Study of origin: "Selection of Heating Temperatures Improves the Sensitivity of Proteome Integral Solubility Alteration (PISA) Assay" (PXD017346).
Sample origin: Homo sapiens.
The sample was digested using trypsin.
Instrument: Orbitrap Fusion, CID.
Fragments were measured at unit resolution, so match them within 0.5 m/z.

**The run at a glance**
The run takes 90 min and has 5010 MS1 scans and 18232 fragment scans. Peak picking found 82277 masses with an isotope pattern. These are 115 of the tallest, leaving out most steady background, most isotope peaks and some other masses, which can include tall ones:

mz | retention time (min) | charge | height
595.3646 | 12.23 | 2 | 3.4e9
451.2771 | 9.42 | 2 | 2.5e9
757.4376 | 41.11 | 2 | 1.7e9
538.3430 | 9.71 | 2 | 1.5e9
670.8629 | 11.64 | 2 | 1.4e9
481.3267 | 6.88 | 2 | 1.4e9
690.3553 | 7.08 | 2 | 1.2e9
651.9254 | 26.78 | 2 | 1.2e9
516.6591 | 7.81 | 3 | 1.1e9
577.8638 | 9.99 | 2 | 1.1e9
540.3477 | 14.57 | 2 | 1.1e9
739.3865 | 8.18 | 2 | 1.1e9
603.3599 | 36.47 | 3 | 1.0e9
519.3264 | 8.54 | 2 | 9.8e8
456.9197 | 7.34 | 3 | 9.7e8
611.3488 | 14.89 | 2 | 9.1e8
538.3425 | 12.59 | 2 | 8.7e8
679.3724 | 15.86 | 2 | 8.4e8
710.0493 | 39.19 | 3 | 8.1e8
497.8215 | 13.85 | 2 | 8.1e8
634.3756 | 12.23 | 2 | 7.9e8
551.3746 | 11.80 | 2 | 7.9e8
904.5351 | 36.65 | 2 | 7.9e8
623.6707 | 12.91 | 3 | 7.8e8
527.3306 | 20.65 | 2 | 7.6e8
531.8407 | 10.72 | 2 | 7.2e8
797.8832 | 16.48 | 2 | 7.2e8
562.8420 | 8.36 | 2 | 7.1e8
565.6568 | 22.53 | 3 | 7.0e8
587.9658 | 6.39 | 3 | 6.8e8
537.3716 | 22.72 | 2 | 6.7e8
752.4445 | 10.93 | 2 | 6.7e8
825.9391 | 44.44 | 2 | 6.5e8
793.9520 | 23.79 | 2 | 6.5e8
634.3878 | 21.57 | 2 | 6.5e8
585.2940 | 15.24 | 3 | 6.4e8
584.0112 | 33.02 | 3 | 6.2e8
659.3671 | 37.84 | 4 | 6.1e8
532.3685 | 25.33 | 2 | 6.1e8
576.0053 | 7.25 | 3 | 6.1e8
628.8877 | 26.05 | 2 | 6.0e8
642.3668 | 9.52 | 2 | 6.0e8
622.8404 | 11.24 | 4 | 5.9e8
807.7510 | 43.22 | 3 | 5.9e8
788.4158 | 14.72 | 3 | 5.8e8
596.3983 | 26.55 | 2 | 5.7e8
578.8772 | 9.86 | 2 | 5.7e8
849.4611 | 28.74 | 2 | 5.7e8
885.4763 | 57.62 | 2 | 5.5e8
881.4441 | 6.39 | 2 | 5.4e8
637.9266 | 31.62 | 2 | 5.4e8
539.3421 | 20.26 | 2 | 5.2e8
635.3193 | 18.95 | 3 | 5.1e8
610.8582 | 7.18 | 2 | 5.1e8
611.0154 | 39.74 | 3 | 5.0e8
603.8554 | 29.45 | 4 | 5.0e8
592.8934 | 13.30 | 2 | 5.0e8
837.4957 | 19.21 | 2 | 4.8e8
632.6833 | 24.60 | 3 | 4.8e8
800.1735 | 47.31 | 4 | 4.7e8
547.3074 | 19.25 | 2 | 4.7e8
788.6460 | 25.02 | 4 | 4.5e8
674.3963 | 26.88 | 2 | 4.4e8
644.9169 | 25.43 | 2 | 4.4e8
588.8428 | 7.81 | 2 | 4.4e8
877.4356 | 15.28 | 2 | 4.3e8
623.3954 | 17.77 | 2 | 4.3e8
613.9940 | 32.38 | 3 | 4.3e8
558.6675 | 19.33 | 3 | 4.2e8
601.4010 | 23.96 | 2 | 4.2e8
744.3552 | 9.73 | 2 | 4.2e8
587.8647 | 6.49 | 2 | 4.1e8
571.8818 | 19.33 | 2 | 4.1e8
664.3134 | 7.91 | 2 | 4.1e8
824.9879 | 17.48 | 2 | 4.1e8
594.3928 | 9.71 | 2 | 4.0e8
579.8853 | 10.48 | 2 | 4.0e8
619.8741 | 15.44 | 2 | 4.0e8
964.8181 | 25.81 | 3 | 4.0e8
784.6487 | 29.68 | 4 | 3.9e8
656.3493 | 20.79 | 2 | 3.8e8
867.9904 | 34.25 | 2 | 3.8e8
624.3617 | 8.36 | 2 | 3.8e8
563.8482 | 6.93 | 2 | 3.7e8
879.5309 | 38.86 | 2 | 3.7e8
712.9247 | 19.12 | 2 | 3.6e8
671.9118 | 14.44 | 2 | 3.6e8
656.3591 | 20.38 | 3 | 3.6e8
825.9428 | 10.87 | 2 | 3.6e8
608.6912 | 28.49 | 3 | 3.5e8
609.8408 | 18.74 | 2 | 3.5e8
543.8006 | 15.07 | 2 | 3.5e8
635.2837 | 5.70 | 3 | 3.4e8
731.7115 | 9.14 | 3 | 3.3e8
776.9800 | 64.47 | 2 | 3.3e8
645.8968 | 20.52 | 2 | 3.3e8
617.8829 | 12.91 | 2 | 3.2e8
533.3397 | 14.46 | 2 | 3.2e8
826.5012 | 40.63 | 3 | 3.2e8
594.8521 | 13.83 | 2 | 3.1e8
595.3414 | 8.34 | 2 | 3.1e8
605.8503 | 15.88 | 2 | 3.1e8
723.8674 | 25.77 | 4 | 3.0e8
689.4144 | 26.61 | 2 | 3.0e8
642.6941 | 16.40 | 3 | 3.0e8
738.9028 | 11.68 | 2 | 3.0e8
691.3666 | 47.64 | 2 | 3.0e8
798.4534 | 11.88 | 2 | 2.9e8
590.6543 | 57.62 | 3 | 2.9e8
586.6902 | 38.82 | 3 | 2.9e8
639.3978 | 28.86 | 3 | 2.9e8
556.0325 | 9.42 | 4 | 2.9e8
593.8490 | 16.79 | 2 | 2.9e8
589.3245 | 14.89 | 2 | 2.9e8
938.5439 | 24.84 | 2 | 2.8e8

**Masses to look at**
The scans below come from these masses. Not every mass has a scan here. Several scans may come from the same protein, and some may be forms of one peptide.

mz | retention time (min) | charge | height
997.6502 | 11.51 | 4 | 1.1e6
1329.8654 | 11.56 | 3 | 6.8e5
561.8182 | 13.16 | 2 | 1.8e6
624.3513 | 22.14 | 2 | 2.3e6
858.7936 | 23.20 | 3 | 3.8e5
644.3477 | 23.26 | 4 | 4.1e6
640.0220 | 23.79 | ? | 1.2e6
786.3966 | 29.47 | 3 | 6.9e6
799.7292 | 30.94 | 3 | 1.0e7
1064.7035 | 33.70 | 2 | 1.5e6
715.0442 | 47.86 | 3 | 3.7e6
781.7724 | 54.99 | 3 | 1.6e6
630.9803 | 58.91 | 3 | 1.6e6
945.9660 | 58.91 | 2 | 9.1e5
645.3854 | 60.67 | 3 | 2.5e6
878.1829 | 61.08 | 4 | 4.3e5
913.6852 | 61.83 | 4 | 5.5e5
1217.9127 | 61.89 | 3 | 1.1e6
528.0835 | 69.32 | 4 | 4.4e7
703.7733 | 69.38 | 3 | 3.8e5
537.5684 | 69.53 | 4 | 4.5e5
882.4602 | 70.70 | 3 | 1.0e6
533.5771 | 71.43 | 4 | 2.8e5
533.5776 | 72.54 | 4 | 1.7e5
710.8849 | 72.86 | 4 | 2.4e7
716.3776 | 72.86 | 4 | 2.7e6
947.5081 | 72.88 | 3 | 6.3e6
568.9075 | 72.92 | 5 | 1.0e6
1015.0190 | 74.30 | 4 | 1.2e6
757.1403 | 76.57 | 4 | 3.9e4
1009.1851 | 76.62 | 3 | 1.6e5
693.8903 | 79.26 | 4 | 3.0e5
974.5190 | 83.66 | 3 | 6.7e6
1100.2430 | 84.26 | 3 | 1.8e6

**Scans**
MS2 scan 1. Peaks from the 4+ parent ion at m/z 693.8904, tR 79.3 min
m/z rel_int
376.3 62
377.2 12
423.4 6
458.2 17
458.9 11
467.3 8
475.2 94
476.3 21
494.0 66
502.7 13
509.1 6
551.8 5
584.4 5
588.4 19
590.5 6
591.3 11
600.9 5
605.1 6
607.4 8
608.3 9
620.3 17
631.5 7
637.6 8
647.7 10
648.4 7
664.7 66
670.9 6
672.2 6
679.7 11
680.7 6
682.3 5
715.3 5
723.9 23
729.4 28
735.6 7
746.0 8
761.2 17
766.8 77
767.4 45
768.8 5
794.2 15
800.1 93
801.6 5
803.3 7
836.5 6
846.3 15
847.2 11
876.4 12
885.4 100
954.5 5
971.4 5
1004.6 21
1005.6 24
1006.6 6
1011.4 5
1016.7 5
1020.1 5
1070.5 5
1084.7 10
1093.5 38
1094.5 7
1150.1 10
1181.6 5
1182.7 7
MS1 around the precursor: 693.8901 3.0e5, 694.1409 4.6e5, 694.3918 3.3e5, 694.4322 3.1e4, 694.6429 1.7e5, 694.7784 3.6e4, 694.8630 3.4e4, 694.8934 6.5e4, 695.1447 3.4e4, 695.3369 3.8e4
Candidates:
1. (tmt)-YNLPESAPLIYNSFAQFLVK(tmt) (99%)
Source protein: 5'-nucleotidase domain-containing protein 1 (NT5DC1, Q5TFE4)
Matched peaks:
y13(2+)	885.4
y2	475.2
b10(2+)	664.7
y1	376.3
b17(2+)	1093.5
y10(2+)	723.9
b7	1004.6
y2 isotope	476.3
y3	588.4
b3	620.3
y2-NH3	458.2
b5 or b13(2+)	846.3
b7(2+)	502.7
y1 isotope	377.2
y13-NH3(2+) or y13-H2O(2+)	876.4
b18(2+)	1150.1
b11(2+)	746.0
y4	735.6
y12(2+)	836.5

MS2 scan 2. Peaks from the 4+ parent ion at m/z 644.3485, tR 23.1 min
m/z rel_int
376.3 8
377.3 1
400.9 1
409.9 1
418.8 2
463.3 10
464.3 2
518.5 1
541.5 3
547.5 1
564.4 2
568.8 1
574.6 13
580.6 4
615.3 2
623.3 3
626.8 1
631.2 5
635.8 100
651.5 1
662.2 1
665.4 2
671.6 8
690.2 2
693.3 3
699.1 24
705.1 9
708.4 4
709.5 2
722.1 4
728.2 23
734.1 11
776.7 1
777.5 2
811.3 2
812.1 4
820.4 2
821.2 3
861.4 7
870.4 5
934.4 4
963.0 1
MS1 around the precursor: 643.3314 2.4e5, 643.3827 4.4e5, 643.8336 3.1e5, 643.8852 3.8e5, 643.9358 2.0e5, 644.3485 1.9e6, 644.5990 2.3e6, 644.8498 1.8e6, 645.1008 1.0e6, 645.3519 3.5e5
Candidates:
1. (tmt)-EEPLHSIISSTESVQGSTSK(tmt) (99%)
Source protein: Heat shock protein 75 kDa, mitochondrial (TRAP1, Q12931)
Matched peaks:
b8(2+)	574.6
y2	463.3
y12-H2O(2+)	705.1
y1	376.3
y5	708.4
y3	564.4
y2 isotope	464.3
y5 isotope	709.5
y1 isotope	377.3

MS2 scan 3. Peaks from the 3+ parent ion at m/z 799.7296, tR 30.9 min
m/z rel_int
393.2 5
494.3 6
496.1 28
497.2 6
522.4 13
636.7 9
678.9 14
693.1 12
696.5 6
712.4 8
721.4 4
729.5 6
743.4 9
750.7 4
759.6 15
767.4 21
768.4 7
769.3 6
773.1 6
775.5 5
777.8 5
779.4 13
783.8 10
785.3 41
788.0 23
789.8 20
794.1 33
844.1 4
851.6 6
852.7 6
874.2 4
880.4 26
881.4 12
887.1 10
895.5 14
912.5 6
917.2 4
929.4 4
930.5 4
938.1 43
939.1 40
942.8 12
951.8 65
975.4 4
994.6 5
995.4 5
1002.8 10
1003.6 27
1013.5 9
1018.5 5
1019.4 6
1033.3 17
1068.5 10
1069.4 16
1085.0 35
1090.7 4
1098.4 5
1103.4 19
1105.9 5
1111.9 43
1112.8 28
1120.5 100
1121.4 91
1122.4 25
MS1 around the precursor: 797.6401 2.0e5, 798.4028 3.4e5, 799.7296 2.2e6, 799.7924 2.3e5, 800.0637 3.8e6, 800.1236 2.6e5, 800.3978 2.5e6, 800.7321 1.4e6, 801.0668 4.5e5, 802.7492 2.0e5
Candidates: unidentified

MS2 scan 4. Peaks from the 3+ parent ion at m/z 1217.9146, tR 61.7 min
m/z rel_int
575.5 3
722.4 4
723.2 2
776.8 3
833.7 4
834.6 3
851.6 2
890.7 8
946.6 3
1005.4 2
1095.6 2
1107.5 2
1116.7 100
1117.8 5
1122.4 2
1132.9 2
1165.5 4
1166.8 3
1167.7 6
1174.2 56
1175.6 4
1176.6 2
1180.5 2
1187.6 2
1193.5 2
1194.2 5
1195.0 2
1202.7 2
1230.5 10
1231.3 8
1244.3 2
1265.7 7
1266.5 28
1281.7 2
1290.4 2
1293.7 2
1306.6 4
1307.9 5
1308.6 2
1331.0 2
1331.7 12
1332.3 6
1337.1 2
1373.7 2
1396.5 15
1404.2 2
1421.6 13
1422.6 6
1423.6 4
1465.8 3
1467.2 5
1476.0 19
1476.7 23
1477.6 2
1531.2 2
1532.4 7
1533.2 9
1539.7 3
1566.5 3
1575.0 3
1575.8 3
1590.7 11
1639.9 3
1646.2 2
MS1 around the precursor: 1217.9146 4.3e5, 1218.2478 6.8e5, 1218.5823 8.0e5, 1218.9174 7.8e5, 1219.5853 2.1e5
Candidates:
1. GEASEDLC(cam)EMALDPELLLLRDDGEEEFAGAK(tmt) (99%)
Source protein: Cell cycle and apoptosis regulator protein 2 (CCAR2, Q8N163)
Matched peaks:
y24(2+)	1476.0
y11	1396.5
b13	1421.6
y20(2+)	1230.5
y21(2+)	1265.7
y25(2+)	1532.4
b13 isotope	1422.6
b12	1306.6
y5	722.4
y4	575.5
y15(2+)	946.6
b26(2+)	1465.8
b28(2+)	1575.0
y10	1281.7
y6	851.6
b11	1193.5
b10	1122.4

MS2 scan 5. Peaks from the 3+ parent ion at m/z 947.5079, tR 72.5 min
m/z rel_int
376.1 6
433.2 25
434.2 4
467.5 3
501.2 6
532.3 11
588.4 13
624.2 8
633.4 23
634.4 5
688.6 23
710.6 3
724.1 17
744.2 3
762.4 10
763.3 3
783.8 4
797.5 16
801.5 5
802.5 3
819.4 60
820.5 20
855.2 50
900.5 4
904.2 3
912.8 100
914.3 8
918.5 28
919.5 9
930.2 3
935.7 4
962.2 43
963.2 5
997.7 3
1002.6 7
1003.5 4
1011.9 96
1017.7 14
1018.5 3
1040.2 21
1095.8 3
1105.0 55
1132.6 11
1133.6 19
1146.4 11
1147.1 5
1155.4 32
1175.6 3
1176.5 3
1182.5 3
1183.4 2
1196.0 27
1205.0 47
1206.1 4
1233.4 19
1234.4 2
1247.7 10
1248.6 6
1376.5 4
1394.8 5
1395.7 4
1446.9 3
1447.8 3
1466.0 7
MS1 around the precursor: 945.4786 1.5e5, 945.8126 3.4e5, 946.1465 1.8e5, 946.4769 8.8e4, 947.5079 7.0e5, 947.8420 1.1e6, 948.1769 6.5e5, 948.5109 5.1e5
Candidates:
1. (tmt)-RDFIATLEAEAFDDVVGETVGK(tmt) (99%)
Source protein: Microtubule-associated protein 4 (MAP4, P27816)
Matched peaks:
b14(2+)	912.8
b16(2+)	1011.9
y6	819.4
b18(2+)	1105.0
b13(2+)	855.2
b20(2+)	1205.0
b15(2+)	962.2
b19(2+)	1155.4
y7	918.5
b20-H2O(2+) or b20-NH3(2+)	1196.0
y2	433.2
y4	633.4
b10(2+)	688.6
b17(2+)	1040.2
y6 isotope	820.5
b21(2+)	1233.4
b11(2+)	724.1
b12(2+)	797.5
y8	1017.7
b8(2+)	588.4
y3	532.3
b19-H2O(2+) or b19-NH3(2+)	1146.4
y9	1132.6
y5	762.4
y10	1247.7
y7 isotope	919.5
y10(2+) or b9(2+)	624.2
b16-H2O(2+)	1002.6
y1	376.1
b2	501.2
y10 isotope	1248.6
y11	1394.8
y6-H2O	801.5
y4 isotope	634.4
y11 isotope	1395.7
y2 isotope	434.2
y7-H2O	900.5
b8	1175.6
b11	1446.9
b11 isotope	1447.8
y5 isotope	763.3
y8 isotope	1018.5
b8 isotope	1176.5

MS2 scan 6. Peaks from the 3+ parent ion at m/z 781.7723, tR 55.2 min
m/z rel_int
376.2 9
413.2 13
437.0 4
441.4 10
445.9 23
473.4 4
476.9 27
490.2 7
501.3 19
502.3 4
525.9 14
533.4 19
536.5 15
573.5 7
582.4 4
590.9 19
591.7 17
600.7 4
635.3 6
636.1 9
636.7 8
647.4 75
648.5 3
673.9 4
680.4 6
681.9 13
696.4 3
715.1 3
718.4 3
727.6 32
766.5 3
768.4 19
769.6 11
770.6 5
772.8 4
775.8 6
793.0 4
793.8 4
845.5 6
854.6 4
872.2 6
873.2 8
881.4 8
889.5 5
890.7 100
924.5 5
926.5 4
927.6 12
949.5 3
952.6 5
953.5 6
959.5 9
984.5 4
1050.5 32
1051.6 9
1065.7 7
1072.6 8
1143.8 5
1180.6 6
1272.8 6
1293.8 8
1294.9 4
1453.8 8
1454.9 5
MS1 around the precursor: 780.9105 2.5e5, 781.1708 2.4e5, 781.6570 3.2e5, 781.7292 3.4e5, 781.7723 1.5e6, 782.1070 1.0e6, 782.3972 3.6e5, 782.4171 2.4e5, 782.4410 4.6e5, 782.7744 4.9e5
Candidates:
1. (tmt)-ASIPGILALDLC(cam)PSDTNK(tmt) (99%)
Source protein: Pre-mRNA-processing factor 19 (PRPF19, Q9UMS4)
Matched peaks:
y6	890.7
b11(2+)	647.4
y7	1050.5
b12(2+)	727.6
b8(2+)	476.9
y6(2+)	445.9
b10(2+)	590.9
b6	768.4
b3	501.3
b9(2+)	533.4
y7(2+)	525.9
b16(2+)	927.6
b6 isotope	769.6
b7(2+)	441.4
y1	376.2
y7 isotope	1051.6
b7	881.4
b12	1453.8
b11	1293.8
y2	490.2
b9	1065.7
b10	1180.6
b12 isotope	1454.9
b8	952.6
b11 isotope	1294.9
b3 isotope	502.3
b17(2+)	984.5
y10(2+)	696.4
b12-H2O(2+)	718.4

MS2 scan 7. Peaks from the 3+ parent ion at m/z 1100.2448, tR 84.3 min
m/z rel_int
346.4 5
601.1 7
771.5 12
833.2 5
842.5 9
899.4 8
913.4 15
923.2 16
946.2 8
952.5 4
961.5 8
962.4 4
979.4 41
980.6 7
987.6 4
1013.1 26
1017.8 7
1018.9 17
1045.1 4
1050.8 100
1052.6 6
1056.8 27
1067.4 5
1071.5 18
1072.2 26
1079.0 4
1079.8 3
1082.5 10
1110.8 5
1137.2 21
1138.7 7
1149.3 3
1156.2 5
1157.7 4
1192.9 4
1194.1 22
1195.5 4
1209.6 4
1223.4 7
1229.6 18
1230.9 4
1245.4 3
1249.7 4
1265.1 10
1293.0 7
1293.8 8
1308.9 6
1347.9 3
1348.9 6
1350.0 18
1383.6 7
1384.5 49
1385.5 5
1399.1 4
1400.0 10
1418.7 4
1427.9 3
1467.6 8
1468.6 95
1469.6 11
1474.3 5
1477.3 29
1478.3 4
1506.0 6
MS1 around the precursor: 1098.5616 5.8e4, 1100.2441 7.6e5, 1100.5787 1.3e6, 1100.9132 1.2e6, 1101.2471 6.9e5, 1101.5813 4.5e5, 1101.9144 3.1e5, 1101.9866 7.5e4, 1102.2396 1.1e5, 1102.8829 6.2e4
Candidates:
1. (tmt)-ASEPGLAQLLVDQIYENAMIAAGLVDDPR (90%)
Source protein: Heat shock protein 75 kDa, mitochondrial (TRAP1, Q12931)
Matched peaks:
b16(2+)	979.4
b20(2+)	1194.1
b19(2+)	1137.2
b21(2+)	1229.6
b18(2+)	1071.5
b24(2+)	1350.0
y9	913.4
y7	771.5
b22(2+)	1265.1
y8	842.5
y5	601.1
b11	1308.9
b14(2+)	833.2
y11	1157.7
b10	1209.6

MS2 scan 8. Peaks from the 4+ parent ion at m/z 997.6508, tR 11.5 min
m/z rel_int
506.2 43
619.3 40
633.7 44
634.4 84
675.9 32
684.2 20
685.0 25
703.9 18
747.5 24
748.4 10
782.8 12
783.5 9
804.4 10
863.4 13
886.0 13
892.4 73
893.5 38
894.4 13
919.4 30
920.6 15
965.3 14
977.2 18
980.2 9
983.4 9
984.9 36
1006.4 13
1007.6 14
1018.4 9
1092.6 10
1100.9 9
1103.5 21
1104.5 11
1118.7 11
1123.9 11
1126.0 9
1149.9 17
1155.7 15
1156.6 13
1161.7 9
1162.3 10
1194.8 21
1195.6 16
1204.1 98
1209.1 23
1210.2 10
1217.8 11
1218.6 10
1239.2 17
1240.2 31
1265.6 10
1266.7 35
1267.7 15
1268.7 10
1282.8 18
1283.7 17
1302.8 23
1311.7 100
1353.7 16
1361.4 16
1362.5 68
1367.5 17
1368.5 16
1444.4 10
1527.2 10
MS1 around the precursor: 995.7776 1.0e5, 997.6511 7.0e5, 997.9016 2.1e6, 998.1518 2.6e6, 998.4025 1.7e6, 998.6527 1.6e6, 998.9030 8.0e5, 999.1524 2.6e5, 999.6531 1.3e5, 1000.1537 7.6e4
Candidates:
1. (tmt)-VC(cam)EC(cam)NPNYTGSAC(cam)DC(cam)SLDTSTC(cam)EASN(deam)GQIC(cam)NGR (85%)
Source protein: Integrin beta-1 (ITGB1, P05556)
Matched peaks:
b21(2+)	1311.7
b5	892.4
y4	506.2
y5	619.3
b5 isotope	893.5
b8	1266.7
y8	919.4
y6	747.5
b7	1103.5
y23(2+)	1282.8
b9	1367.5
y22(2+)	1239.2
y25(2+)	1361.4
b9 isotope	1368.5
y8 isotope	920.6
b8 isotope	1267.7
y9	1006.4
y16(2+)	886.0
b19(2+)	1217.8
b7 isotope	1104.5
y7	804.4
y6 isotope	748.4

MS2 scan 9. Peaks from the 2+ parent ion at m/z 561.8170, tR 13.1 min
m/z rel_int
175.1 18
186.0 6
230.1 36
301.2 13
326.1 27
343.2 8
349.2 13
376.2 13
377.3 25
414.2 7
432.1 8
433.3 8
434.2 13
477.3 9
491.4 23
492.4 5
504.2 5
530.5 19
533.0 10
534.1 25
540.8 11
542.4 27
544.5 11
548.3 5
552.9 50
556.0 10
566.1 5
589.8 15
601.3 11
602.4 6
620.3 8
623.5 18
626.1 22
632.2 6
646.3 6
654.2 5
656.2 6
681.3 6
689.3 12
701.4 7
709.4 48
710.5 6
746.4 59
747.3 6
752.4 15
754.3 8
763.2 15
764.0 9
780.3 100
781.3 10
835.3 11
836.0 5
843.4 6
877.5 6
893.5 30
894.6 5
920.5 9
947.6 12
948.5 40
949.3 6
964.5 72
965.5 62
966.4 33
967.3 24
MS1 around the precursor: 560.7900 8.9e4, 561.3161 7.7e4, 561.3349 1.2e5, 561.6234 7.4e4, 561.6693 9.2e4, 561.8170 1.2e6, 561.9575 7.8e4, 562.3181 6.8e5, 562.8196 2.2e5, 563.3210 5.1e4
Candidates:
1. (tmt)-FGGAFAPAR (99%)
Source protein: 1-phosphatidylinositol 4,5-bisphosphate phosphodiesterase delta-3 (PLCD3, Q8N3E9)
Matched peaks:
b6	780.3
y8	746.4
precursor-H2O(2+)	552.9
b5	709.4
b8	948.5
y3-NH3	326.1
b1	377.3
b3	491.4
y1	175.1
b2	434.2
a1	349.2
y7	689.3
b6 isotope	781.3
a8	920.5
y3	343.2
y4	414.2
a5	681.3
y6	632.2
y8 isotope	747.3
b7	877.5
b8 isotope	949.3
b5 isotope	710.5
b3 isotope	492.4

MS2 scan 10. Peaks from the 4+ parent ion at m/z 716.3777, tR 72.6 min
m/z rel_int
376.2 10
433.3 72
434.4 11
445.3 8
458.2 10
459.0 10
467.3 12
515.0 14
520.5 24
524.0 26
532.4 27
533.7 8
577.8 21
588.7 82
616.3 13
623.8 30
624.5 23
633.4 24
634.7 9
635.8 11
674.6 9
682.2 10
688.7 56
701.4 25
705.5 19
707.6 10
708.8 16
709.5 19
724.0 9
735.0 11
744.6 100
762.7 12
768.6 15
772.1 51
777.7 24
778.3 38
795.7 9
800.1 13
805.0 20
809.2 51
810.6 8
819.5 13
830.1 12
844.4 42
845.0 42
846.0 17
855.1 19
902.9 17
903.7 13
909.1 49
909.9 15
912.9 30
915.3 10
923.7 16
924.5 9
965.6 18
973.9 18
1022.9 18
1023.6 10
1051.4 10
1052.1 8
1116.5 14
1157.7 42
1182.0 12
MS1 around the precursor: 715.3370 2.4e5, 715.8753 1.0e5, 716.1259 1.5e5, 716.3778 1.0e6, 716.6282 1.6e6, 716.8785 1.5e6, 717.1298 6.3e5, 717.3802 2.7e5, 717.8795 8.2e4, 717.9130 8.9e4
Candidates: no reliable match

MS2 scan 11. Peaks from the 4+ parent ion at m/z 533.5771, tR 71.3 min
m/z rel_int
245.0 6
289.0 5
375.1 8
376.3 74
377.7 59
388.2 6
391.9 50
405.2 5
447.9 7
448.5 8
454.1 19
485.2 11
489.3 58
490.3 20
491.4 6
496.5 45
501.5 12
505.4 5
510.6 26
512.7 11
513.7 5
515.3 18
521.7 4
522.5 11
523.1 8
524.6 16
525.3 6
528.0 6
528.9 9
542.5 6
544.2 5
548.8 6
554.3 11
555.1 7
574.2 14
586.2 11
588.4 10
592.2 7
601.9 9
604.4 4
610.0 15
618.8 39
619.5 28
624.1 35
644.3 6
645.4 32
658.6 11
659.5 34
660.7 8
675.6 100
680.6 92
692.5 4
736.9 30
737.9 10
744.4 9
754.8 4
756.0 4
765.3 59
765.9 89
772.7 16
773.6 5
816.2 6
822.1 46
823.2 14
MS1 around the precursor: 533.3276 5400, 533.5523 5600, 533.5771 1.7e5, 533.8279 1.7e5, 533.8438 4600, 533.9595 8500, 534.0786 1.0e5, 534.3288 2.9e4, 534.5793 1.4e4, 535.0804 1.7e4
Candidates: no peptide assigned

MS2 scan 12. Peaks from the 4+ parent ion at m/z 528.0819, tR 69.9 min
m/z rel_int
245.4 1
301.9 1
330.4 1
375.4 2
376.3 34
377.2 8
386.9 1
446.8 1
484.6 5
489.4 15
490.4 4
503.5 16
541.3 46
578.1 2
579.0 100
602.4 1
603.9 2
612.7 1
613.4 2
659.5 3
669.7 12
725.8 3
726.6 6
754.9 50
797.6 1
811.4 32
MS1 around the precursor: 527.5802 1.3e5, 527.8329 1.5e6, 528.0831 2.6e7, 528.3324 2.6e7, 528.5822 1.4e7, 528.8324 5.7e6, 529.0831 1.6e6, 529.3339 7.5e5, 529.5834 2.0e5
Candidates:
1. (tmt)-SALSGHLETVILGLLK(tmt) (90%)
Source protein: Annexin A2 (ANXA2, P07355) (or a close relative)
Matched peaks:
b13(2+)	754.9
y1	376.3
b14(2+)	811.4
y2	489.4
b11(2+)	669.7
y1 isotope	377.2
y2 isotope	490.4
b12(2+)	725.8
y4	659.5

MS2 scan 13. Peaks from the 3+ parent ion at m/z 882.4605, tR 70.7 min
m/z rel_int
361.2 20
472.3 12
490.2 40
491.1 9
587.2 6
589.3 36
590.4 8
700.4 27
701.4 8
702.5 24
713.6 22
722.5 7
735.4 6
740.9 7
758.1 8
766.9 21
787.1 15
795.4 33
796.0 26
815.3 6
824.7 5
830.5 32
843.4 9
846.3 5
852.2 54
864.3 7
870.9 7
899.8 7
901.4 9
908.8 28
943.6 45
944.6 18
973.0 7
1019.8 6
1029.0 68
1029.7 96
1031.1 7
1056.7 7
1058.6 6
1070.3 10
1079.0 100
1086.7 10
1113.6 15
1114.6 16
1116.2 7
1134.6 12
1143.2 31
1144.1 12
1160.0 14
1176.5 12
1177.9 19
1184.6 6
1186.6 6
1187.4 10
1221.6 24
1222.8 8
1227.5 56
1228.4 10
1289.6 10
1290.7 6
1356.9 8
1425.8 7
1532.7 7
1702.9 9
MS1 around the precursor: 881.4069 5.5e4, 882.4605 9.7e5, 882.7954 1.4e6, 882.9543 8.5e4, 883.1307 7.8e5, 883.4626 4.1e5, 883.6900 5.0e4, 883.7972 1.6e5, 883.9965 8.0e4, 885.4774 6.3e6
Candidates:
1. (tmt)-ELDLSNN(deam)C(cam)LGDAGILQLVESVR (85%)
2. (tmt)-ELDLSN(deam)NC(cam)LGDAGILQLVESVR (15%)
Source protein: Ribonuclease inhibitor (RNH1, P13489)
Matched peaks under the best match:
b18(2+)	1079.0
b17(2+)	1029.0
b14(2+)	852.2
y8	943.6
y4	490.2
y5	589.3
b13(2+)	795.4
y7	830.5
b19(2+)	1143.2
b15(2+)	908.8
b4	700.4
y6	702.5
b12(2+)	766.9
y3	361.2
y8 isotope	944.6
y10	1113.6
b19-H2O(2+) or b19-NH3(2+)	1134.6
b8	1176.5
b2 or y8(2+)	472.3
b9	1289.6
b14-H2O(2+) or b14-NH3(2+)	843.4
y4 isotope	491.1
b14	1702.9
b6	901.4
y13	1356.9
y5 isotope	590.4
b12-H2O(2+)	758.1
b4 isotope	701.4
b11-H2O(2+)	722.5
y9	1056.7
b12	1532.7
b3	587.2
y15(2+)	815.3
y14(2+)	735.4
y11	1184.6
b20(2+)	1186.6
b9 isotope	1290.7

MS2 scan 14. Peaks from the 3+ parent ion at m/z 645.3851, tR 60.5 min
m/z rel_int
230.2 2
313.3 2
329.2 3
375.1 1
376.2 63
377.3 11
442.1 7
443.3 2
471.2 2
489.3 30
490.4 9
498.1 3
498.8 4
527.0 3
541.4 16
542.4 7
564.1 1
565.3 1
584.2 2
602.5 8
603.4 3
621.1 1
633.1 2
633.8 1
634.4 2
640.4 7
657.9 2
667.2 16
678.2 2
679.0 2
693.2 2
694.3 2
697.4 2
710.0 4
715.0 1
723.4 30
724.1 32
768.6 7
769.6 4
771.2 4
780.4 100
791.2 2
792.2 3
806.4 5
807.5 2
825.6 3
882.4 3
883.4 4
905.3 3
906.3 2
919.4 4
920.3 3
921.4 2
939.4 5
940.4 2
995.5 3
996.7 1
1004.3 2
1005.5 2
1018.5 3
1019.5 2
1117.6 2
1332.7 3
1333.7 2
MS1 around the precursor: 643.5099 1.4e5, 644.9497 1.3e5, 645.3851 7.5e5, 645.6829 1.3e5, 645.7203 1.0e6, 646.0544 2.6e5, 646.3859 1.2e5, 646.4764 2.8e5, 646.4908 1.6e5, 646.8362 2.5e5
Candidates:
1. (tmt)-VLVVGAGGIGC(triox)ELLK(tmt) (85%)
Source protein: SUMO-activating enzyme subunit 2 (UBA2, Q9UBT2)
Matched peaks:
b14(2+)	780.4
y1	376.2
b13(2+)	723.4
y2	489.3
b3	541.4
b12(2+)	667.2
y1 isotope	377.3
y2 isotope	490.4
y3 or b11(2+)	602.5
b4	640.4
b6	768.6
b3 isotope	542.4
y6	939.4
b6 isotope	769.6
y5	882.4
b12	1332.7
b9	995.5
b7	825.6
b1	329.2
b12 isotope	1333.7
y6 isotope	940.4
b9 isotope	996.7

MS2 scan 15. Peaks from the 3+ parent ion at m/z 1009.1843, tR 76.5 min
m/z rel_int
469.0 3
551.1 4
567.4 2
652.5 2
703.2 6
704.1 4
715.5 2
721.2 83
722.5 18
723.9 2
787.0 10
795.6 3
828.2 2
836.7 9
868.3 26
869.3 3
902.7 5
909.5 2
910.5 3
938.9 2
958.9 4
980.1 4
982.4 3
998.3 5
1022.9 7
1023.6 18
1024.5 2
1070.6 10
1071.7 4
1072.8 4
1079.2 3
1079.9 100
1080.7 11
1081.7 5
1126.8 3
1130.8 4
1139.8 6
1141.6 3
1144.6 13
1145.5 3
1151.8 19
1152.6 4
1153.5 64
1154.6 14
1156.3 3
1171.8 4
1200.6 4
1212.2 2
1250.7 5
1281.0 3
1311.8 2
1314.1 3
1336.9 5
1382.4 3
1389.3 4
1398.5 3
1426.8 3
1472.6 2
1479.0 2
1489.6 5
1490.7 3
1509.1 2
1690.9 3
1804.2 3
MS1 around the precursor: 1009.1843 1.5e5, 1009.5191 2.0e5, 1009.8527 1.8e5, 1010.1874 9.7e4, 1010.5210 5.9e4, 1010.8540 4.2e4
Candidates:
1. (tmt)-SYAMQVNQPLQTVLNQLFPGYGN(deam)GR (85%)
Source protein: E3 ubiquitin-protein ligase UHRF1 (UHRF1, Q96T88)
Matched peaks:
b17(2+)	1079.9
y7	721.2
b18(2+)	1153.5
y8	868.3
b8	1151.8
b7	1023.6
b12-H2O(2+)	787.0
b17-H2O(2+)	1070.6
b13-H2O(2+)	836.7
b11	1489.6
b8 isotope	1152.6
b3	551.1
y8 isotope	869.3
b11 isotope	1490.7
b11-NH3	1472.6
b21(2+)	1311.8
b6	909.5
y5	567.4
b7 isotope	1024.5

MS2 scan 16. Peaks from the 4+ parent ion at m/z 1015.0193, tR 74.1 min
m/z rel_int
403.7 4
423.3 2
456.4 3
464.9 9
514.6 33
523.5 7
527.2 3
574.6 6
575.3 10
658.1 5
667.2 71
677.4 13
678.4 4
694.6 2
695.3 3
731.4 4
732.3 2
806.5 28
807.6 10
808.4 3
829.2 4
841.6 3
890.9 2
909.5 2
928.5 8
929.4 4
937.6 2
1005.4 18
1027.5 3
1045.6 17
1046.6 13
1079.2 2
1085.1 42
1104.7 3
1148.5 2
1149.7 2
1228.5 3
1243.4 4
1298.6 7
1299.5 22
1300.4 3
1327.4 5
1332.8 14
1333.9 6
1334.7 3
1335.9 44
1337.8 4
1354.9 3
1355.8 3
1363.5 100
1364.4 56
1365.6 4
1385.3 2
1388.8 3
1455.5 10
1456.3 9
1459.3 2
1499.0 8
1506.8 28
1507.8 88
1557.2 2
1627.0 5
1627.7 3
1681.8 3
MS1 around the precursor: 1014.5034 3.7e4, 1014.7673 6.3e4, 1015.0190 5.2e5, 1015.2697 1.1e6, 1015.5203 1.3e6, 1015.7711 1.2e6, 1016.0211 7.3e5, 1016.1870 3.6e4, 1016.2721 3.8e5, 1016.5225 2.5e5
Candidates:
1. (tmt)-IGYNPATVPFVPISGWHGDNMLEPSPNMPWFK(tmt) (90%)
Source protein: Elongation factor 1-alpha 2 (EEF1A2, Q05639)
Matched peaks:
b23(2+)	1363.5
y9(2+)	667.2
y4	806.5
y24(2+)	1506.8
b8	1045.6
y9	1332.8
b4	677.4
b8 isotope	1046.6
y7(2+)	575.3
y4 isotope	807.6
b25(2+)	1455.5
b7-H2O	928.5
b22(2+)	1298.6
y9 isotope	1333.9
y10(2+)	731.4
b4 isotope	678.4
y28-H2O(2+)	1681.8
b11	1388.8
b8-H2O	1027.5
y5	937.6
y7	1148.5

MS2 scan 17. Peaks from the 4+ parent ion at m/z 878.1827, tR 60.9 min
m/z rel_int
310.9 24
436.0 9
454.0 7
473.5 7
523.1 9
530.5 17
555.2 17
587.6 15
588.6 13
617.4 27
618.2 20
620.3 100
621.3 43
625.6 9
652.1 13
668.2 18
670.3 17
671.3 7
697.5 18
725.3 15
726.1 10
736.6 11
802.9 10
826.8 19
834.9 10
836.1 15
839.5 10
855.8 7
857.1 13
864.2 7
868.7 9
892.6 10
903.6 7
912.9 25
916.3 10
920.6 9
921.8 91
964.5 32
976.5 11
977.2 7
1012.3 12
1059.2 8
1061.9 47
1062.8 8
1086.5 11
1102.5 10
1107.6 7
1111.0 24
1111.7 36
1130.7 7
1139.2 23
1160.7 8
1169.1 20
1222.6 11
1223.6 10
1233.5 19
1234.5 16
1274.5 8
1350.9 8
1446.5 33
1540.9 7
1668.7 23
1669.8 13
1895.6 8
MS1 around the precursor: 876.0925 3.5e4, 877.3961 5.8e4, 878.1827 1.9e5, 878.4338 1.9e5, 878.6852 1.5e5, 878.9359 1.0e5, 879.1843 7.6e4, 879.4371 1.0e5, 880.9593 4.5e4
Candidates:
1. (tmt)-NWPEDTNFC(cam)FQPEQVVDPIQTDPFK(tmt) (90%)
Source protein: Microtubule-associated protein 4 (MAP4, P27816)
Matched peaks:
y3	620.3
y14(2+)	921.8
b15(2+)	1061.9
y3 isotope	621.3
y6	964.5
b8(2+)	617.4
y14-NH3(2+) or y14-H2O(2+)	912.9
b16(2+)	1111.0
y3(2+)	310.9
b11	1668.7
y17(2+)	1139.2
b8	1233.5
b9(2+)	697.5
b8 isotope	1234.5
b11 isotope	1669.8
b14(2+)	1012.3
b7	1086.5
y15-H2O(2+)	976.5
b16-H2O(2+) or b16-NH3(2+)	1102.5
b11(2+)	834.9
y16(2+)	1059.2
y13-H2O(2+)	864.2
y15-NH3(2+)	977.2

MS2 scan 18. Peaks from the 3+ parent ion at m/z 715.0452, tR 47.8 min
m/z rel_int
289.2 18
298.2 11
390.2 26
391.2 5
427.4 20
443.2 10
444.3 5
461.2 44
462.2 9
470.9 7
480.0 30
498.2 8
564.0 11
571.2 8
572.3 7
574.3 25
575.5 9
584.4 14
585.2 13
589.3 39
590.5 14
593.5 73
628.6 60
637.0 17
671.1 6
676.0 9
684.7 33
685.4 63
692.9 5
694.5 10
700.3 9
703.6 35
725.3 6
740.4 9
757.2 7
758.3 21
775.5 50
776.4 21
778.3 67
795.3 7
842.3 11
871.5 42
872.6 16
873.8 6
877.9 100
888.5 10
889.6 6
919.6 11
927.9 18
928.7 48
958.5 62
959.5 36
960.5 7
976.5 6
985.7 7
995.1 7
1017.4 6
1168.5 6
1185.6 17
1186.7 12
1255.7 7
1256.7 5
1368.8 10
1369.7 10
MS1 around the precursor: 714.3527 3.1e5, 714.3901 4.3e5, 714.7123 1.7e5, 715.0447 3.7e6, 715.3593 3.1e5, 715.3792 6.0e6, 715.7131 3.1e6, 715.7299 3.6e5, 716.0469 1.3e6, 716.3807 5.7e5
Candidates:
1. (tmt)-VNMPSLSPAELWQATNR (99%)
Source protein: Probable proline--tRNA ligase, mitochondrial (PARS2, Q7L3T8)
Matched peaks:
b14(2+)	877.9
y10(2+)	593.5
b12(2+)	778.3
b7	958.5
b10(2+)	628.6
y6	775.5
y4	461.2
b6	871.5
y5	589.3
b7 isotope	959.5
b11(2+)	684.7
y3	390.2
b3	574.3
y6 isotope	776.4
b5 or y6-NH3	758.3
y2	289.2
b15(2+)	927.9
y11(2+)	637.0
y10	1185.6
b6 isotope	872.6
y10-H2O(2+)	584.4
y10 isotope	1186.7
b9(2+)	564.0
b2 or y4-H2O	443.2
y7	888.5
b11 isotope	1369.7
b11	1368.8
b5-H2O	740.4
y4 isotope	462.2
b3 isotope	575.5
b11-H2O(2+)	676.0
y5-H2O	571.2
b10	1255.7
y10-NH3	1168.5
y7 isotope	889.6
y8	1017.4
b10 isotope	1256.7
y3 isotope	391.2

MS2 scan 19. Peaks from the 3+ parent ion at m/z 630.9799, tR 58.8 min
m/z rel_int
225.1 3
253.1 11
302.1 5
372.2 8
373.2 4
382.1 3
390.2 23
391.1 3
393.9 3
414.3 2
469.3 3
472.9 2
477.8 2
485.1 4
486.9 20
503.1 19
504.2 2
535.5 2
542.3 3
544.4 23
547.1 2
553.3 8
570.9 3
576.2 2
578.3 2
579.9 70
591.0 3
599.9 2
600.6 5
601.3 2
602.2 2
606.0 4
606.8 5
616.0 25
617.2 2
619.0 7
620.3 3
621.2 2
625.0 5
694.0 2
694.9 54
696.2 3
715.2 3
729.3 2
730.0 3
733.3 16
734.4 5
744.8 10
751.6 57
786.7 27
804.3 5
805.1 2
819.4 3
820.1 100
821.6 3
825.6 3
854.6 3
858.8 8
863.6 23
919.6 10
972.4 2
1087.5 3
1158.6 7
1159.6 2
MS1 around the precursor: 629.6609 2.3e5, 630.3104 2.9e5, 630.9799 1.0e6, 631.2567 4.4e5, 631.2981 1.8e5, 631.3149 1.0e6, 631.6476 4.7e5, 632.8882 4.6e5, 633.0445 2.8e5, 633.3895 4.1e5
Candidates:
1. (tmt)-ALQDEWDAVMLHSF (99%)
Source protein: Pre-mRNA-processing factor 19 (PRPF19, Q9UMS4)
Matched peaks:
b12(2+)	820.1
b8(2+)	579.9
b11(2+)	751.6
b10(2+)	694.9
b13(2+)	863.6
y3	390.2
b7(2+) or y9-H2O(2+)	544.4
b6(2+)	486.9
y4	503.1
y6	733.3
y2	253.1
y8	919.6
y3-H2O	372.2
y9(2+)	553.3
b8	1158.6
y7	804.3
y6 isotope	734.4
b7	1087.5
b3	542.3
y3 isotope	391.1
b8 isotope	1159.6
y4 isotope	504.2
b6	972.4
y7 isotope	805.1
b2	414.3

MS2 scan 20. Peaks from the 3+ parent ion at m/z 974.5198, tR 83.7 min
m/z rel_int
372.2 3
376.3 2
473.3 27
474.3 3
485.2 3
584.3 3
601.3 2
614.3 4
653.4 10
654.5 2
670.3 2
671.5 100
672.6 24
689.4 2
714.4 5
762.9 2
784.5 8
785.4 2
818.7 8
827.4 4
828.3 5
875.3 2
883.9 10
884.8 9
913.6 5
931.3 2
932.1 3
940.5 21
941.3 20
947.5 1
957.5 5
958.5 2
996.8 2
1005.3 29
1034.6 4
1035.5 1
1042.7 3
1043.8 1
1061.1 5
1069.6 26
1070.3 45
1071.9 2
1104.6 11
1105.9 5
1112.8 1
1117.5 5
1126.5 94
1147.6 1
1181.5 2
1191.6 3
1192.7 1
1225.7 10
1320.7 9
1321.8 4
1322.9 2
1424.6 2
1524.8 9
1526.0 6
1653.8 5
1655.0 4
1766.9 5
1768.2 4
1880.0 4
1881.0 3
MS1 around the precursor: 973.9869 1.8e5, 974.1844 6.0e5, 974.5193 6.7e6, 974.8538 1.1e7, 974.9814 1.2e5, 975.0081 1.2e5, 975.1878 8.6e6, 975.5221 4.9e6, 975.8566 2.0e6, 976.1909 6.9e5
Candidates:
1. (tmt)-EELLNEFSEGFELLEELPTPK(tmt) (99%)
Source protein: EEF1A lysine methyltransferase 2 (EEF1AKMT2, Q5JPI9)
Matched peaks:
y4	671.5
b17(2+)	1126.5
b15(2+)	1005.3
y2	473.3
b16(2+)	1069.6
y4 isotope	672.6
b14(2+) or b6-NH3	940.5
b7 or y17(2+)	1104.6
b13(2+)	883.9
y4-H2O	653.4
b11	1524.8
b9	1320.7
y5	784.5
b11 isotope	1526.0
b4	714.4
b6	957.5
b13	1766.9
b12	1653.8
y6	913.6
b12(2+)	827.4
b9 isotope	1321.8
b12 isotope	1655.0
b14	1880.0
y2 isotope	474.3
b8	1191.6
b14 isotope	1881.0
y7	1042.7
y5 isotope	785.4
b11(2+)	762.9
b3	601.3
y1	376.3
b6 isotope	958.5
b8 isotope	1192.7
y7 isotope	1043.8

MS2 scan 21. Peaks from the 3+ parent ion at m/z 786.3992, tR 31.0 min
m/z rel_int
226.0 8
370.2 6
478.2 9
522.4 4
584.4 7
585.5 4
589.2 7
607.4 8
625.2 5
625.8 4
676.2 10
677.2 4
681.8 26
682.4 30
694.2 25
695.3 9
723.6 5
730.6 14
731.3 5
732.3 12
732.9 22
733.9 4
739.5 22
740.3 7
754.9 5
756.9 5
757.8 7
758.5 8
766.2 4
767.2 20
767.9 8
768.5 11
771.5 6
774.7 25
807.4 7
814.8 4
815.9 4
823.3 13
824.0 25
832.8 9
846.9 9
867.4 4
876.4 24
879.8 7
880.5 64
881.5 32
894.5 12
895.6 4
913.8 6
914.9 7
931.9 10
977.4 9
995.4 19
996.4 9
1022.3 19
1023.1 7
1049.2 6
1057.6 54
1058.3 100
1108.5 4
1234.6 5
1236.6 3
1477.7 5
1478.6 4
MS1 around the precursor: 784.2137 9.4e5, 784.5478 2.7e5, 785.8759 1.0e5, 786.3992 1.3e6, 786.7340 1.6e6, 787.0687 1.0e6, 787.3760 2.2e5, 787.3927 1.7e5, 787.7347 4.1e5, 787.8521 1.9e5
Candidates:
1. (tmt)-YESSALPSGQLTSLSEYAS(-h2o)R (85%)
Source protein: Heat shock protein 75 kDa, mitochondrial (TRAP1, Q12931)
Matched peaks:
b6	880.5
b18(2+)	1057.6
b6 isotope	881.5
b11(2+) or y13-H2O(2+)	681.8
y6	694.2
y8-H2O or b15(2+)	876.4
y14(2+)	739.5
b5 or b13-H2O(2+)	767.2
y9	995.4
b17(2+)	1022.3
y8	894.5
b12(2+)	732.3
y4	478.2
b14(2+)	832.8
y6 isotope	695.3
y9 isotope	996.4
b7 or y9-H2O	977.4
y2-H2O	226.0
y5-H2O	589.2
y7	807.4
y14	1477.7
b10(2+)	625.2
y10	1108.5
y8 isotope	895.6
b2	522.4
y14 isotope	1478.6
y11	1236.6

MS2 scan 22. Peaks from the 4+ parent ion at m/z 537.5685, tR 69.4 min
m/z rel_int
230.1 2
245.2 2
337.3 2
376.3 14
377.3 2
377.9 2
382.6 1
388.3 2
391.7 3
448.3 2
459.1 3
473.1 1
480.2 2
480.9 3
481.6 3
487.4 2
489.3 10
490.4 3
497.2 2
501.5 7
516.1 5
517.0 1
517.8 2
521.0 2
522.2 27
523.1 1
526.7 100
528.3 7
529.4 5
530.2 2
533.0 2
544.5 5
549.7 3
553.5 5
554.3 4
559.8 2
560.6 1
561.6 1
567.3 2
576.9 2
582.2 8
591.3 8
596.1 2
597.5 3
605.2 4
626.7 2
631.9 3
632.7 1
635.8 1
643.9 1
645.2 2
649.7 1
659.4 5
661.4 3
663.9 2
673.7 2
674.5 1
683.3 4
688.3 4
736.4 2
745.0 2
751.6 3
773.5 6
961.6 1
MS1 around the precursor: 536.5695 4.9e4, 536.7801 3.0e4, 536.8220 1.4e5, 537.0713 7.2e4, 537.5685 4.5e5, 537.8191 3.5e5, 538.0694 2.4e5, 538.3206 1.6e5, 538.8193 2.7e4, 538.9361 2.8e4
Compared with scan 12, the neutral mass is about 37.95 Da heavier. Recurring here: that scan's y1, y2 and y4. Shifted by that mass, divided by the ion's charge: scan 12's b11(2+) to 688.3, b13(2+) to 773.5.
Candidates:
1. (tmt)-SALSGHLETVILGLLK(tmt) plus a calcium ion in place of two protons (+37.947 Da), site not determined (90%)
Source protein: Annexin A2 (ANXA2, P07355) (or a close relative)
Matched peaks:
y1	376.3
y2	489.3
b9(2+)	582.2
b3	501.5
b13(2+)	773.5
y4	659.4
b11(2+)	688.3
b6(2+)	391.7
b10(2+)	631.9
y2 isotope	490.4
y1 isotope	377.3

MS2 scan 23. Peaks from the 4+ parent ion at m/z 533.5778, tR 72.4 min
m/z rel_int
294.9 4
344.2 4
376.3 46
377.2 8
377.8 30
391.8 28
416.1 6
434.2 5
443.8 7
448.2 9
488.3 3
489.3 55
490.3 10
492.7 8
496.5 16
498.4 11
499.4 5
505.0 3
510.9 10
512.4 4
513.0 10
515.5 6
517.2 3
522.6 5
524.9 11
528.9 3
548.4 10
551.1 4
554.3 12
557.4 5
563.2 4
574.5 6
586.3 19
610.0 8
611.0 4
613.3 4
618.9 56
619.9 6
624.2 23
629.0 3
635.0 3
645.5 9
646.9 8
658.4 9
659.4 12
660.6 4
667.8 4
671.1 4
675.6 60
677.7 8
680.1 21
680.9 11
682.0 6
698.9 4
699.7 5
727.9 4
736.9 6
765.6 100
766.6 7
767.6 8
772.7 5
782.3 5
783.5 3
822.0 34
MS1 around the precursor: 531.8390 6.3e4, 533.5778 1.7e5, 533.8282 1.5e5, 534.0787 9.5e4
Candidates: no confident match

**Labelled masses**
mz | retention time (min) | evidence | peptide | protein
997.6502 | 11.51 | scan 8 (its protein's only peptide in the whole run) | (tmt)-VC(cam)EC(cam)NPNYTGSAC(cam)DC(cam)SLDTSTC(cam)EASN(deam)GQIC(cam)NGR | ITGB1 (rests on one peptide)
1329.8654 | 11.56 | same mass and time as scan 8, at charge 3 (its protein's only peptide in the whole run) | (tmt)-VC(cam)EC(cam)NPNYTGSAC(cam)DC(cam)SLDTSTC(cam)EASN(deam)GQIC(cam)NGR | ITGB1 (rests on one peptide)
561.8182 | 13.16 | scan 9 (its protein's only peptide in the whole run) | (tmt)-FGGAFAPAR | PLCD3 (rests on one peptide)
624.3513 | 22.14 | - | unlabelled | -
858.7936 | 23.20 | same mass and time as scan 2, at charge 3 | (tmt)-EEPLHSIISSTESVQGSTSK(tmt) | TRAP1
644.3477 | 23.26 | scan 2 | (tmt)-EEPLHSIISSTESVQGSTSK(tmt) | TRAP1
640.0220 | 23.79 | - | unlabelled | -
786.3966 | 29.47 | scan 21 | (tmt)-YESSALPSGQLTSLSEYAS(-h2o)R | TRAP1
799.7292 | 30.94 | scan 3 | unlabelled | -
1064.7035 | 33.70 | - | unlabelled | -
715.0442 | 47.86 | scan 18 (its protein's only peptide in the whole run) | (tmt)-VNMPSLSPAELWQATNR | PARS2 (rests on one peptide)
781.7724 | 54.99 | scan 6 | (tmt)-ASIPGILALDLC(cam)PSDTNK(tmt) | PRPF19
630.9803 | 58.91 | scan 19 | (tmt)-ALQDEWDAVMLHSF | PRPF19
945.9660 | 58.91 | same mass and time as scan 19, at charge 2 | (tmt)-ALQDEWDAVMLHSF | PRPF19
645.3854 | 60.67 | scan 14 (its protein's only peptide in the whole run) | (tmt)-VLVVGAGGIGC(triox)ELLK(tmt) | UBA2 (rests on one peptide)
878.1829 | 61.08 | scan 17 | (tmt)-NWPEDTNFC(cam)FQPEQVVDPIQTDPFK(tmt) | MAP4
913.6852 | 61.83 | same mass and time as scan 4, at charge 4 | GEASEDLC(cam)EMALDPELLLLRDDGEEEFAGAK(tmt) | CCAR2
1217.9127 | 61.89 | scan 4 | GEASEDLC(cam)EMALDPELLLLRDDGEEEFAGAK(tmt) | CCAR2
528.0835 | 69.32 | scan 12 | (tmt)-SALSGHLETVILGLLK(tmt) | ANXA2 (or a close relative)
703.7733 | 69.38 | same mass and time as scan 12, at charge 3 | (tmt)-SALSGHLETVILGLLK(tmt) | ANXA2 (or a close relative)
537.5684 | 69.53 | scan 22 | (tmt)-SALSGHLETVILGLLK(tmt) with a calcium ion in place of two protons (+37.947 Da) (unlocalised) | ANXA2 (or a close relative)
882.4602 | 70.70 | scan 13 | (tmt)-ELDLSNN(deam)C(cam)LGDAGILQLVESVR (site uncertain) | RNH1
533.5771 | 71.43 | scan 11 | unlabelled | -
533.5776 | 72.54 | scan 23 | unlabelled | -
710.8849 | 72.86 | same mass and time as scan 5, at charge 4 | (tmt)-RDFIATLEAEAFDDVVGETVGK(tmt) | MAP4
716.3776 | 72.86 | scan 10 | unlabelled | -
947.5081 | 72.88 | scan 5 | (tmt)-RDFIATLEAEAFDDVVGETVGK(tmt) | MAP4
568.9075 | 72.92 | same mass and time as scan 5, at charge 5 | (tmt)-RDFIATLEAEAFDDVVGETVGK(tmt) | MAP4
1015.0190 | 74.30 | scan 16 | (tmt)-IGYNPATVPFVPISGWHGDNMLEPSPNMPWFK(tmt) | EEF1A2
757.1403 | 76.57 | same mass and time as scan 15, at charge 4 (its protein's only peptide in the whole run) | (tmt)-SYAMQVNQPLQTVLNQLFPGYGN(deam)GR | UHRF1 (rests on one peptide)
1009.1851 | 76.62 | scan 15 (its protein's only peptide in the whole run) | (tmt)-SYAMQVNQPLQTVLNQLFPGYGN(deam)GR | UHRF1 (rests on one peptide)
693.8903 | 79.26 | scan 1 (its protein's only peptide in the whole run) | (tmt)-YNLPESAPLIYNSFAQFLVK(tmt) | NT5DC1 (rests on one peptide)
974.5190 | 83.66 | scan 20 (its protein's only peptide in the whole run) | (tmt)-EELLNEFSEGFELLEELPTPK(tmt) | EEF1AKMT2 (rests on one peptide)
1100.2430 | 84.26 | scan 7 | (tmt)-ASEPGLAQLLVDQIYENAMIAAGLVDDPR | TRAP1

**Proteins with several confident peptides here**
- Scans 2, 7 and 21: 3 peptides of Heat shock protein 75 kDa, mitochondrial (TRAP1, Q12931). These scans cover residues 68-87, 470-489 and 659-687 of its 704 residues.
- Scans 5 and 17: 2 peptides of Microtubule-associated protein 4 (MAP4, P27816). These scans cover residues 23-44 and 118-142 of its 1152 residues.
- Scans 6 and 19: 2 peptides of Pre-mRNA-processing factor 19 (PRPF19, Q9UMS4). These scans cover residues 77-90 and 219-236 of its 504 residues.